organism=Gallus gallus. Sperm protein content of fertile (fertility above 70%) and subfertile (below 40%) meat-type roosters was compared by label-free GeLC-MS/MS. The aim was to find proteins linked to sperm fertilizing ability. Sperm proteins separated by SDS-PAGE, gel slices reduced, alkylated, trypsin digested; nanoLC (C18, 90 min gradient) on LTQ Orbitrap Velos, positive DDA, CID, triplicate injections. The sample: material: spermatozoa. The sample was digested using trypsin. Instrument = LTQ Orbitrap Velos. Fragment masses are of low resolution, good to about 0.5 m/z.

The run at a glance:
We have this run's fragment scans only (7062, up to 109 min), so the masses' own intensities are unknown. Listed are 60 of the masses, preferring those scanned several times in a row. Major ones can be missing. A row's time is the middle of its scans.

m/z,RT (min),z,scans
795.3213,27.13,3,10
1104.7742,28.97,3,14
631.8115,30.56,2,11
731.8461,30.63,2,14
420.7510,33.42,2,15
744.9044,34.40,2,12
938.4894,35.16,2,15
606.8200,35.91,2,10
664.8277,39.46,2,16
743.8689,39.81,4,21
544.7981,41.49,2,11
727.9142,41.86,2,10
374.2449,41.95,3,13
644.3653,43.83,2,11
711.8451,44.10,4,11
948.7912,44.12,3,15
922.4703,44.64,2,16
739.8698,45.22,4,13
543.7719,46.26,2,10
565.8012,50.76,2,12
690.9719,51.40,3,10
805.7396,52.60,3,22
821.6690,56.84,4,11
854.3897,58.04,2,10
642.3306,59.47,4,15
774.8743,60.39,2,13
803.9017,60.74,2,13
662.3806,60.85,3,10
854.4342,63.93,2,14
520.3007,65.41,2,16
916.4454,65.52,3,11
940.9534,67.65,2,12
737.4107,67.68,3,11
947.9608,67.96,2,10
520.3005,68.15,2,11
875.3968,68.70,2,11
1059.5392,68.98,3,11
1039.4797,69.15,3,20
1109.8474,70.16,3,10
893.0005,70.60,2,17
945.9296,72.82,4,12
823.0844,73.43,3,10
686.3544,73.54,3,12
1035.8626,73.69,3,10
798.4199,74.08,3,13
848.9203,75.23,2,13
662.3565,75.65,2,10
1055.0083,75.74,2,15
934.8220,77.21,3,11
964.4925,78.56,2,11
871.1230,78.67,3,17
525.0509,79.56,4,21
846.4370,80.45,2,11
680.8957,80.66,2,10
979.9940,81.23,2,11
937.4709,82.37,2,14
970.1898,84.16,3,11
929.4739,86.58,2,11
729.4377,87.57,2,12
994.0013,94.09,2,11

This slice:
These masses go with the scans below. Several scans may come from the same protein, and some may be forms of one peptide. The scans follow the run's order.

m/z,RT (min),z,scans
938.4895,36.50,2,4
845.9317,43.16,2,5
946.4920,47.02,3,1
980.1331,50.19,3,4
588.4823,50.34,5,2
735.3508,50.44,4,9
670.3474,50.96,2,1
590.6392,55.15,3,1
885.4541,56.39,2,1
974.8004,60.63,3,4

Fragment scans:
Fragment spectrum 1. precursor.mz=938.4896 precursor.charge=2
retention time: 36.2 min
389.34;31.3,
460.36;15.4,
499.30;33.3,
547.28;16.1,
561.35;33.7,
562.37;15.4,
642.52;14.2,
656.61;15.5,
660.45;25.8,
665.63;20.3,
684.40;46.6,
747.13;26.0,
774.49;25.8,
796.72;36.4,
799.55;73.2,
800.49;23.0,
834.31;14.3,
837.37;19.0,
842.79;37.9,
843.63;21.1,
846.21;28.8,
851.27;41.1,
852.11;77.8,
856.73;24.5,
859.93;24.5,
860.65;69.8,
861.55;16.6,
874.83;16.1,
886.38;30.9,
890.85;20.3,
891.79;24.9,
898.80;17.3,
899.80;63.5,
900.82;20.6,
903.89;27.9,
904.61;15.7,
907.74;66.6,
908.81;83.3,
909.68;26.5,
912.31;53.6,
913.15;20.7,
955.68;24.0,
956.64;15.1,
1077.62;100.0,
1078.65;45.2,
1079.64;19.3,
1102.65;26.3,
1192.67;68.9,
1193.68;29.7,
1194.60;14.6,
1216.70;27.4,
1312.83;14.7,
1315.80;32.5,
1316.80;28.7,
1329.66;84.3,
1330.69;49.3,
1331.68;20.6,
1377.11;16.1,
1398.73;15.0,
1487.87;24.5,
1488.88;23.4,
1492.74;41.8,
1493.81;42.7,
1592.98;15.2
Interpretation: GKVVYHDGVFNVTAGQGK
Confidence: very high
From: Dihydropyrimidinase (DPYS, A0A8V0YK52)
Ion assignments:
389.34	y(4)
460.36	y(5)
547.28	b(5)
561.35	y(6)
562.37	y(6) iso1
660.45	y(7)
665.63	y(13)^2
684.40	b(6)
747.13	y(14)^2
774.49	y(8)
796.72	y(15)^2
799.55	b(7)
800.49	b(7) iso1
846.21	y(16)^2
955.68	b(9)
956.64	b(9) iso1
1077.62	y(11)
1078.65	y(11) iso1
1102.65	b(10)
1192.67	y(12)
1193.68	y(12) iso1
1216.70	b(11)
1315.80	b(12)
1316.80	b(12) iso1
1329.66	y(13)
1330.69	y(13) iso1
1398.73	b(13)-H2O
1487.87	b(14)
1488.88	b(14) iso1
1492.74	y(14)
1493.81	y(14) iso1

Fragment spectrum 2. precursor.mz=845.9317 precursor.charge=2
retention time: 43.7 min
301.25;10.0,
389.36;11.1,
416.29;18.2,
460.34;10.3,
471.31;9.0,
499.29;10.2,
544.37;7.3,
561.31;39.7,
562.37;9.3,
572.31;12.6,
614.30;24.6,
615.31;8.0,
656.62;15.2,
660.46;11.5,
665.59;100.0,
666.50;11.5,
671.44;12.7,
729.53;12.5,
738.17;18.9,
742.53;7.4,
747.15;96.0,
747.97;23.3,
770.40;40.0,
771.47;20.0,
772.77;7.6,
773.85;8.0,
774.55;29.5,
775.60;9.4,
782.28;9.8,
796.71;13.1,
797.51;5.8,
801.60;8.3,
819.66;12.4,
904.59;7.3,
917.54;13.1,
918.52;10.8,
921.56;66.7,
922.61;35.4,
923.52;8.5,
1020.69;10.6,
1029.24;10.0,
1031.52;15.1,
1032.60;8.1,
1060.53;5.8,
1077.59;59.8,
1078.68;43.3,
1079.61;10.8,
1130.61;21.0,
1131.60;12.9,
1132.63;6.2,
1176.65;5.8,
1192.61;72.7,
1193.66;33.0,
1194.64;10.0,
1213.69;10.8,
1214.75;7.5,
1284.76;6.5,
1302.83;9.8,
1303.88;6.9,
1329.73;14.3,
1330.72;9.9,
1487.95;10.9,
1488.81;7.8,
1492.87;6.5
Compared with scan 1, the neutral mass is about 185.12 Da lighter. Recurring here: that scan's y(8), y(11), y(12), y(13), y(13)^2, y(14), y(14)^2 and y(15)^2. Shifted by that mass: that scan's b(6) to 499.29 (b(4) here), b(7) to 614.30 (b(5) here), b(9) to 770.40 (b(7) here), b(10) to 917.54 (b(8) here), b(11) to 1031.52 (b(9) here).
Interpretation: VVYHDGVFNVTAGQGK
Confidence: very high
From: Dihydropyrimidinase (DPYS, A0A8V0YK52)
Ion assignments:
389.36	y(4)
460.34	y(5)
471.31	a(4)
499.29	b(4)
544.37	y(6)-NH3
561.31	y(6)
562.37	y(6) iso1
614.30	b(5)
615.31	b(5) iso1
660.46	y(7)
665.59	y(13)^2
671.44	b(6)
742.53	a(7)
747.15	y(14)^2
770.40	b(7)
771.47	b(7) iso1
774.55	y(8)
775.60	y(8) iso1
796.71	y(15)^2
904.59	y(9)-NH3
917.54	b(8)
921.56	y(9)
922.61	y(9) iso1
1020.69	y(10)
1031.52	b(9)
1032.60	b(9) iso1
1060.53	y(11)-NH3
1077.59	y(11)
1078.68	y(11) iso1
1130.61	b(10)
1131.60	b(10) iso1
1192.61	y(12)
1193.66	y(12) iso1
1213.69	b(11)-H2O
1284.76	b(12)-H2O
1302.83	b(12)
1303.88	b(12) iso1
1329.73	y(13)
1330.72	y(13) iso1
1492.87	y(14)

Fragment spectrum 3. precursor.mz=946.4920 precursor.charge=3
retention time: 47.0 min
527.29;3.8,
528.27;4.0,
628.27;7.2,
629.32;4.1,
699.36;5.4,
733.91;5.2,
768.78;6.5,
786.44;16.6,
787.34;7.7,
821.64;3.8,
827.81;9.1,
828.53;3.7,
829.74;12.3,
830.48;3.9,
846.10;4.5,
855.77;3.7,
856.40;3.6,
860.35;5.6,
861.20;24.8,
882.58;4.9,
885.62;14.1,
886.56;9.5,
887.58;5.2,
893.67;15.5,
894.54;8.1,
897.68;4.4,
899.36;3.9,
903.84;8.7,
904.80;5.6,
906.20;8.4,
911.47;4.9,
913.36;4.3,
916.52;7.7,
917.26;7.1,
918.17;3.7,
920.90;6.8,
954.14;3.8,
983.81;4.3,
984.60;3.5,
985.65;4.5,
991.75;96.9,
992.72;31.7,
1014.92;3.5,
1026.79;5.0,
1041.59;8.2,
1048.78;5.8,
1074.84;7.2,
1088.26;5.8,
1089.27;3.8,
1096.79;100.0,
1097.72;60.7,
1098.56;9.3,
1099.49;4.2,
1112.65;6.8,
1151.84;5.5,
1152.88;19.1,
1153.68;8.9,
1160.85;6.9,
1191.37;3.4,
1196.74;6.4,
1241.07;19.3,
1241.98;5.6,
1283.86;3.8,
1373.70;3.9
Interpretation: EEVC[Carbamidomethyl]QPIPVKREPYAGVVSATPSAPR
Confidence: very high
From: Dihydropyrimidinase (DPYS, A0A8V0YK52)
Ion assignments:
527.29	y(5)
699.36	y(7)
786.44	y(8)
787.34	y(8) iso1
827.81	y(23)^3
829.74	y(16)^2
856.40	b(7)
885.62	y(9)
886.56	y(9) iso1
893.67	y(17)^2
903.84	y(25)^3
991.75	y(19)^2
1026.79	b(18)^2
1041.59	y(11)
1096.79	y(21)^2
1112.65	y(12)
1160.85	y(22)^2
1241.07	y(23)^2
1283.86	b(24)^2

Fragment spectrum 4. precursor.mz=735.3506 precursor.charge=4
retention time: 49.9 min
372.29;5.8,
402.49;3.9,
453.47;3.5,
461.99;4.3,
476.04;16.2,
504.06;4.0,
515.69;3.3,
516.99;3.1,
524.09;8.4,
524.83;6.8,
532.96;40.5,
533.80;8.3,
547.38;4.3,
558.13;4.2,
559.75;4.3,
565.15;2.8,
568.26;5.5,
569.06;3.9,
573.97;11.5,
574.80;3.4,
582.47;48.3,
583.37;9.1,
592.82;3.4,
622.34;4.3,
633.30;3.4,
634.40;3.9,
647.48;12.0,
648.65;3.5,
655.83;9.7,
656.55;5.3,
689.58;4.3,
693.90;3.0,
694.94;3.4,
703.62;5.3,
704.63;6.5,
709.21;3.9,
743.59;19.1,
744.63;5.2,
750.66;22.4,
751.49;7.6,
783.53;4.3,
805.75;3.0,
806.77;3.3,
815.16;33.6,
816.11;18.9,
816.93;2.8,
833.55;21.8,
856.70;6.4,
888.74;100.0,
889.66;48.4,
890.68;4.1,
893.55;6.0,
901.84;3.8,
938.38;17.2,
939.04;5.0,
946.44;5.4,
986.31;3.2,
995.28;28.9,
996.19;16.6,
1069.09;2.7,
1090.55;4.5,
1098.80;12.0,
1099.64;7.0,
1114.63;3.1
Interpretation: THHQANNFNVFEGM[Oxidation]VC[Carbamidomethyl]HGVPVATISR
Confidence: very high
From: Dihydropyrimidinase (DPYS, A0A8V0YK52)
Ion assignments:
532.96	b(9)^2
547.38	y(5)
582.47	b(10)^2
655.83	b(11)^2
743.59	y(7)
744.63	y(7) iso1
750.66	y(14)^2
815.16	y(15)^2
888.74	y(16)^2
938.38	y(17)^2
995.28	y(18)^2
1098.80	b(19)^2

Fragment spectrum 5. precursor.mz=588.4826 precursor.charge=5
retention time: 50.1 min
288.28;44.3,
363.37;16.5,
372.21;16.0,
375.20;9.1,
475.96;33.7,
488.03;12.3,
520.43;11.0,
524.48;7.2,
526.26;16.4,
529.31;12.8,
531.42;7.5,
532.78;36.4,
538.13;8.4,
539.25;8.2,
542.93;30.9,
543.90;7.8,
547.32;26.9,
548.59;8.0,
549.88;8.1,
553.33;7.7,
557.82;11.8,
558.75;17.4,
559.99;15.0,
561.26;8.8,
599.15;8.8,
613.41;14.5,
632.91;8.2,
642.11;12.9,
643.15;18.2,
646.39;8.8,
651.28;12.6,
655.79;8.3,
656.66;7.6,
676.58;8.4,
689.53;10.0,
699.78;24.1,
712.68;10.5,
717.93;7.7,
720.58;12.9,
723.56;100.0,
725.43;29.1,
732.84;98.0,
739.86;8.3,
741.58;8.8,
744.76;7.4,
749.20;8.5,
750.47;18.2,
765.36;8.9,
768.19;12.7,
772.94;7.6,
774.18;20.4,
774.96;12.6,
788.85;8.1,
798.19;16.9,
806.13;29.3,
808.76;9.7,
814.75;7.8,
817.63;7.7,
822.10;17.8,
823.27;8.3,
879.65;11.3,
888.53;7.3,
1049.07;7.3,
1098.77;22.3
The same neutral mass as scan 4, at another charge and at about the same time. The peaks in common include that scan's b(9)^2, b(11)^2, b(19)^2, y(5), y(14)^2, y(15)^2 and y(16)^2.
Interpretation: THHQANNFNVFEGM[Oxidation]VC[Carbamidomethyl]HGVPVATISR
Confidence: very high
From: Dihydropyrimidinase (DPYS, A0A8V0YK52)
Ion assignments:
288.28	b(5)^2
375.20	y(3)
529.31	y(5)-H2O
532.78	b(9)^2
547.32	y(5)
646.39	y(6)
655.79	b(11)^2
720.58	b(12)^2
725.43	y(7)-H2O
732.84	b(19)^3
749.20	b(13)^2
750.47	y(14)^2
814.75	y(15)^2
888.53	y(16)^2
1049.07	b(18)^2
1098.77	b(19)^2

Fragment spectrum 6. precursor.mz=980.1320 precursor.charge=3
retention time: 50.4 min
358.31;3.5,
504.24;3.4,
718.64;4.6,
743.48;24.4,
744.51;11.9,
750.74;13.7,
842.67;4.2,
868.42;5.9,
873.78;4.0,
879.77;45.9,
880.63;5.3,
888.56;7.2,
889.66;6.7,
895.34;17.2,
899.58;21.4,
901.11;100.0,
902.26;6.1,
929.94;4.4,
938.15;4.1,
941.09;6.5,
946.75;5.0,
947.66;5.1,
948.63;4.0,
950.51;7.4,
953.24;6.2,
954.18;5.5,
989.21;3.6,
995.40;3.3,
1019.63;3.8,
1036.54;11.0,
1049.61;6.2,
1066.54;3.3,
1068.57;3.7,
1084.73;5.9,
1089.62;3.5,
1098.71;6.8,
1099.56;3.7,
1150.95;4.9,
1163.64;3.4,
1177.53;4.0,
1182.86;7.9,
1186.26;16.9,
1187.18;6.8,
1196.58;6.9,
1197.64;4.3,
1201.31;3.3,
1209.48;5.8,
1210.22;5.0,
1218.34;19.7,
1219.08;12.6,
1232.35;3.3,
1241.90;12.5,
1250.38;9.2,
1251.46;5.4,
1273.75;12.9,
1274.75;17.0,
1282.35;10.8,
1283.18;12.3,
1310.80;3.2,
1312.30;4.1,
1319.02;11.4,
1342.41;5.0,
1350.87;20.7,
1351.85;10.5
Same neutral mass as scan 4, in a different charge state and at about the same time. The peaks in common include that scan's b(19)^2, y(7), y(16)^2 and y(17)^2.
Interpretation: THHQANNFNVFEGM[Oxidation]VC[Carbamidomethyl]HGVPVATISR
Confidence: very high
From: Dihydropyrimidinase (DPYS, A0A8V0YK52)
Ion assignments:
504.24	b(4)
743.48	y(7)
744.51	y(7) iso1
750.74	y(14)^2 or y(20)^3
842.67	y(8)
879.77	y(16)-H2O^2
888.56	y(16)^2
899.58	y(9)
901.11	y(24)^3
938.15	y(17)^2
950.51	b(8)
1019.63	y(10)-NH3
1036.54	y(10)
1068.57	y(19)^2
1098.71	b(19)^2
1163.64	b(10)
1182.86	y(21)^2
1218.34	y(22)^2
1232.35	b(22)^2
1282.35	y(23)^2
1310.80	b(11)
1350.87	y(24)^2

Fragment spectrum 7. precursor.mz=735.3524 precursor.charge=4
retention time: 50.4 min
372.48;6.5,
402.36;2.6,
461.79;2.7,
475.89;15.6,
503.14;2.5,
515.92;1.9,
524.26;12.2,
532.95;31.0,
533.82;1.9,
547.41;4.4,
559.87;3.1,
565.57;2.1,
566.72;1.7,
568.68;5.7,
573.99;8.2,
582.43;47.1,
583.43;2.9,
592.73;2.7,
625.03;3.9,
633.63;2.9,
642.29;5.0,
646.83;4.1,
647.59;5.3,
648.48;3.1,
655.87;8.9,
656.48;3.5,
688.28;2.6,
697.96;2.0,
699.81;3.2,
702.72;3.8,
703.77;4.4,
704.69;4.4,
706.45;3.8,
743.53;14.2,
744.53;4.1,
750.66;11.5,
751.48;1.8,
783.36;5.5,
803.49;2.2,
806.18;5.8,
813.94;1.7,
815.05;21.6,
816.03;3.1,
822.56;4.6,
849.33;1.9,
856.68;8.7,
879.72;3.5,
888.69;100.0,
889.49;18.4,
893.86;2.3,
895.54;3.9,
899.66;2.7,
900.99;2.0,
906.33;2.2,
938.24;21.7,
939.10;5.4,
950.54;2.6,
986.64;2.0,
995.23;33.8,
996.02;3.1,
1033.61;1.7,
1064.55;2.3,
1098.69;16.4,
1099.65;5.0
The same neutral mass as scan 5, at another charge and at about the same time. The peaks in common include scan 5's b(9)^2, b(11)^2, b(19)^2, y(5), y(14)^2, y(15)^2 and y(16)^2.
Interpretation: THHQANNFNVFEGM[Oxidation]VC[Carbamidomethyl]HGVPVATISR
Confidence: very high
From: Dihydropyrimidinase (DPYS, A0A8V0YK52)
Ion assignments:
475.89	b(8)^2 or y(13)-H2O^3
532.95	b(9)^2
547.41	y(5)
582.43	b(10)^2
655.87	b(11)^2
743.53	y(7)
744.53	y(7) iso1
750.66	y(14)^2
803.49	b(7)
815.05	y(15)^2
822.56	b(14)^2
888.69	y(16)^2
899.66	y(9)
938.24	y(17)^2
950.54	b(8)
995.23	y(18)^2
1064.55	b(9)
1098.69	b(19)^2

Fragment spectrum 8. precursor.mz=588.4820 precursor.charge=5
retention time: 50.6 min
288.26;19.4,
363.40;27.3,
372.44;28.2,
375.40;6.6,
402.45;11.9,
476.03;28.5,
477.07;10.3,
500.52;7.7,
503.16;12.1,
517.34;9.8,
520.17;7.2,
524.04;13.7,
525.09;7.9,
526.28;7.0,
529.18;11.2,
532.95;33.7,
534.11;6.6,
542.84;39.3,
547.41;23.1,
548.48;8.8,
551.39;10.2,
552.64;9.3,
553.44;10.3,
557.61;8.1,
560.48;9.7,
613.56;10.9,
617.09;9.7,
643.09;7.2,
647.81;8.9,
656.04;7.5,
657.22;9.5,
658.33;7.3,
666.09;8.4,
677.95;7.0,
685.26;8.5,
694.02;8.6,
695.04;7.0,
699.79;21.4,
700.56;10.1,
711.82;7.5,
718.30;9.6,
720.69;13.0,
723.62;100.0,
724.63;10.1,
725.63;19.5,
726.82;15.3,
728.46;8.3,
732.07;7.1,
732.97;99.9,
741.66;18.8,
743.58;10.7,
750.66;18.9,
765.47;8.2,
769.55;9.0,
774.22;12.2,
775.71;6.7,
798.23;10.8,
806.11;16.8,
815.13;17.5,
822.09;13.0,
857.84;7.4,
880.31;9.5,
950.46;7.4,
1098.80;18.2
The same neutral mass as scan 4, in a different charge state. The peaks in common include scan 4's b(9)^2, b(11)^2, b(19)^2, y(5), y(7), y(14)^2 and y(15)^2.
Interpretation: THHQANNFNVFEGM[Oxidation]VC[Carbamidomethyl]HGVPVATISR
Confidence: very high
From: Dihydropyrimidinase (DPYS, A0A8V0YK52)
Ion assignments:
288.26	b(5)^2
372.44	y(7)^2
375.40	y(3)
402.45	b(7)^2
532.95	b(9)^2
547.41	y(5)
548.48	y(5) iso1
656.04	b(11)^2
732.97	b(19)^3
743.58	y(7)
750.66	y(14)^2
798.23	b(21)^3
815.13	y(15)^2
950.46	b(8)
1098.80	b(19)^2

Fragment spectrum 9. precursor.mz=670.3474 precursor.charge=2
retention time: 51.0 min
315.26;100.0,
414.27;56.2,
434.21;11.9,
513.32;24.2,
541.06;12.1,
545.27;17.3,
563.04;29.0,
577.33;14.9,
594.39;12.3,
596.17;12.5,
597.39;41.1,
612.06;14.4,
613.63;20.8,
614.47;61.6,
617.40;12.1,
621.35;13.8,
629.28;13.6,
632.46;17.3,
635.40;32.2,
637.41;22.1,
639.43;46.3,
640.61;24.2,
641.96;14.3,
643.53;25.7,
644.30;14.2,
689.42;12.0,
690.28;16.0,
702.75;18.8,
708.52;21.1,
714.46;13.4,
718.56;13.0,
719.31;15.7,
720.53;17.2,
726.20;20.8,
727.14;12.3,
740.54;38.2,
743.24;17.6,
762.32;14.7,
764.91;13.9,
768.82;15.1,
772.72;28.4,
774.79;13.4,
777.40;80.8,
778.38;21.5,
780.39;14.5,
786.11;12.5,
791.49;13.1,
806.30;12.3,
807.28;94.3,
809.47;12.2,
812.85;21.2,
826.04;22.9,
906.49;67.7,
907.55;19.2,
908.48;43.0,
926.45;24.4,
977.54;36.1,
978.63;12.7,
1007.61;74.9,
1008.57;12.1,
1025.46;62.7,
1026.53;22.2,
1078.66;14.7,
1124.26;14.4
Interpretation: AGSFAEYTVVPAK
Confidence: very high
From: 15-oxoprostaglandin 13-reductase (ZADH2, A0A8V0X9H6)
Ion assignments:
315.26	y(3)
414.27	y(4)
434.21	b(5)
513.32	y(5)
545.27	b(6)-H2O
563.04	y(10)^2
597.39	y(6)-NH3 or y(11)-H2O^2
614.47	y(6)
777.40	y(7)
778.38	y(7) iso1
906.49	y(8)
907.55	y(8) iso1
926.45	b(9)
977.54	y(9)
978.63	y(9) iso1
1025.46	b(10)
1026.53	b(10) iso1

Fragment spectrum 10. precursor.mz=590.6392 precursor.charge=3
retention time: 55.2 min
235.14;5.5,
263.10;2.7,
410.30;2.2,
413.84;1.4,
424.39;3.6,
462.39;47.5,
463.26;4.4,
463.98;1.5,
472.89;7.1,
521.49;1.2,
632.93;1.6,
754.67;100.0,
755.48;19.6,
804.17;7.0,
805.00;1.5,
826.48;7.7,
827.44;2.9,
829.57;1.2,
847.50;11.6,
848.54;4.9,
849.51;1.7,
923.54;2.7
Interpretation: YVSRPPFPPYVYER
Confidence: high
From: Dihydropyrimidinase (DPYS, A0A8V0YK52)
Ion assignments:
235.14	a(2)
263.10	b(2)
424.39	b(7)^2
462.39	y(7)^2
472.89	b(8)^2
754.67	y(12)^2
804.17	y(13)^2
826.48	y(6)
827.44	y(6) iso1
847.50	b(7)
848.54	b(7) iso1
923.54	y(7)

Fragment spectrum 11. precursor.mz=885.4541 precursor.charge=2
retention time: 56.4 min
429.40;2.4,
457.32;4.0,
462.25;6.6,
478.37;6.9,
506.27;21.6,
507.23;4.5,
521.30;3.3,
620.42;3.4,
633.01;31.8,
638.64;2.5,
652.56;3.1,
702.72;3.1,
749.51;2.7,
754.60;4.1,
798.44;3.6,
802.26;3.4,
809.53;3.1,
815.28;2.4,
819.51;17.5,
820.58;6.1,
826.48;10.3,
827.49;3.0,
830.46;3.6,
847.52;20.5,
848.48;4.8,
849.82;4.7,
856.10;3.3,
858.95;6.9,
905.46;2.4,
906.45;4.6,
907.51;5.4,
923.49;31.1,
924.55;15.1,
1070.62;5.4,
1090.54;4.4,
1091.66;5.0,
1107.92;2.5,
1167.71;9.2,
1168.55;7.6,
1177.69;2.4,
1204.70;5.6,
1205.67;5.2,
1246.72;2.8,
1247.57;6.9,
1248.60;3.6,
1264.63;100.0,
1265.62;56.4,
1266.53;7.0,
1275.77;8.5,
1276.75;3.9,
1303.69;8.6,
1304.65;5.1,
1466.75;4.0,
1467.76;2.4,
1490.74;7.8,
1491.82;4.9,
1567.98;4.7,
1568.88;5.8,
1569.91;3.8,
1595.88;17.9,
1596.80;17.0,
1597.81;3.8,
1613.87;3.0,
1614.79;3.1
The same neutral mass as scan 10, at another charge. Shared peaks include scan 10's b(7), y(6), y(7), y(7)^2 and y(12)^2.
Interpretation: YVSRPPFPPYVYER
Confidence: very high
From: Dihydropyrimidinase (DPYS, A0A8V0YK52)
Ion assignments:
462.25	y(7)^2
478.37	a(4)
506.27	b(4)
507.23	b(4) iso1
633.01	y(10)^2
754.60	y(12)^2
809.53	y(6)-NH3
819.51	a(7)
826.48	y(6)
827.49	y(6) iso1
830.46	b(7)-NH3
847.52	b(7)
848.48	b(7) iso1
905.46	y(7)-H2O
906.45	y(7)-NH3
923.49	y(7)
924.55	y(7) iso1
1070.62	y(8)
1167.71	y(9)
1168.55	y(9) iso1
1204.70	b(10)
1205.67	b(10) iso1
1246.72	y(10)-H2O
1264.63	y(10)
1265.62	y(10) iso1
1275.77	a(11)
1303.69	b(11)
1304.65	b(11) iso1
1466.75	b(12)
1467.76	b(12) iso1
1490.74	y(12)-NH3
1491.82	y(12)-NH3 iso1
1595.88	b(13)
1596.80	b(13) iso1

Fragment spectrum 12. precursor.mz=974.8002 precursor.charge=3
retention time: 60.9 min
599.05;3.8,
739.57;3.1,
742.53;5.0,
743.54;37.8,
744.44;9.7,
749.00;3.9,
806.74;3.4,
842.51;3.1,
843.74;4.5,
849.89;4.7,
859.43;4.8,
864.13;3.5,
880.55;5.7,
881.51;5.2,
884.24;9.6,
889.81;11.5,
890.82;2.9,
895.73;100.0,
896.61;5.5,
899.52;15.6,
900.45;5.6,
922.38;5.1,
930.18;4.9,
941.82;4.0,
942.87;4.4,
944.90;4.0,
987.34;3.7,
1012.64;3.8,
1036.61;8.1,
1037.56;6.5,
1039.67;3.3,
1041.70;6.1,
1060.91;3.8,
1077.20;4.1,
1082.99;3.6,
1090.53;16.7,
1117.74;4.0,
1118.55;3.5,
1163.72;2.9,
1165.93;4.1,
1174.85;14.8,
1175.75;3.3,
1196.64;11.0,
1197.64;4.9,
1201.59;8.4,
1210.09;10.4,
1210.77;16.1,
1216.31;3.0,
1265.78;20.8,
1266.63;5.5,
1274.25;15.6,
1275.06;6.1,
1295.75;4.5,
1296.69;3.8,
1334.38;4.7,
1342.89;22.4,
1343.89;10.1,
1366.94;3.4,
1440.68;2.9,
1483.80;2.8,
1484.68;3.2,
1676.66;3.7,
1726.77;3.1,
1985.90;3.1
Relative to scan 4, this peptide measures about 15.99 Da lighter. The peaks in common include scan 4's y(7). Shifted by that mass, divided by the ion's charge: that scan's b(19)^2 to 1090.53, y(14)^2 to 742.53, y(16)^2 to 880.55, y(17)^2 to 930.18, y(18)^2 to 987.34.
Interpretation: THHQANNFNVFEGMVC[Carbamidomethyl]HGVPVATISR
Confidence: very high
From: Dihydropyrimidinase (DPYS, A0A8V0YK52)
Ion assignments:
599.05	y(11)^2
742.53	y(14)^2
743.54	y(7)
744.44	y(7) iso1
749.00	b(13)^2
842.51	y(8)
864.13	b(15)^2
880.55	y(16)^2
889.81	y(24)-H2O^3 or y(24)-NH3^3
895.73	y(24)^3
899.52	y(9)
900.45	y(9) iso1
930.18	y(17)^2
987.34	y(18)^2
1012.64	b(17)^2
1036.61	y(10)
1037.56	y(10) iso1
1090.53	b(19)^2
1117.74	y(20)^2
1163.72	b(10)
1174.85	y(21)^2
1196.64	y(11)
1197.64	y(11) iso1
1210.09	y(22)^2
1265.78	b(23)-H2O^2 or y(23)-NH3^2
1274.25	y(23)^2
1295.75	y(12)
1296.69	y(12) iso1
1342.89	y(24)^2
1483.80	y(14)
1484.68	y(14) iso1
1726.77	b(15)

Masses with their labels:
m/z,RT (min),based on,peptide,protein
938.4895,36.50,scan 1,GKVVYHDGVFNVTAGQGK,DPYS
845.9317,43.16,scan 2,VVYHDGVFNVTAGQGK,DPYS
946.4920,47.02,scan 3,EEVC[Carbamidomethyl]QPIPVKREPYAGVVSATPSAPR,DPYS
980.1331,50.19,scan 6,THHQANNFNVFEGM[Oxidation]VC[Carbamidomethyl]HGVPVATISR,DPYS
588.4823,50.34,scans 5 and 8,THHQANNFNVFEGM[Oxidation]VC[Carbamidomethyl]HGVPVATISR,DPYS
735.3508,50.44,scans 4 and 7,THHQANNFNVFEGM[Oxidation]VC[Carbamidomethyl]HGVPVATISR,DPYS
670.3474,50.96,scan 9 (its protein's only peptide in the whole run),AGSFAEYTVVPAK,ZADH2 (rests on one peptide)
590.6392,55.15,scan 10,YVSRPPFPPYVYER,DPYS
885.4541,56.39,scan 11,YVSRPPFPPYVYER,DPYS
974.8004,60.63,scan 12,THHQANNFNVFEGMVC[Carbamidomethyl]HGVPVATISR,DPYS

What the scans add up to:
- Scans 1, 2, 3, 4, 5, 6, 7, 8, 10, 11 and 12: 5 peptides of Dihydropyrimidinase (DPYS, A0A8V0YK52). These scans cover residues 463-520 and 525-550 of its 550 residues.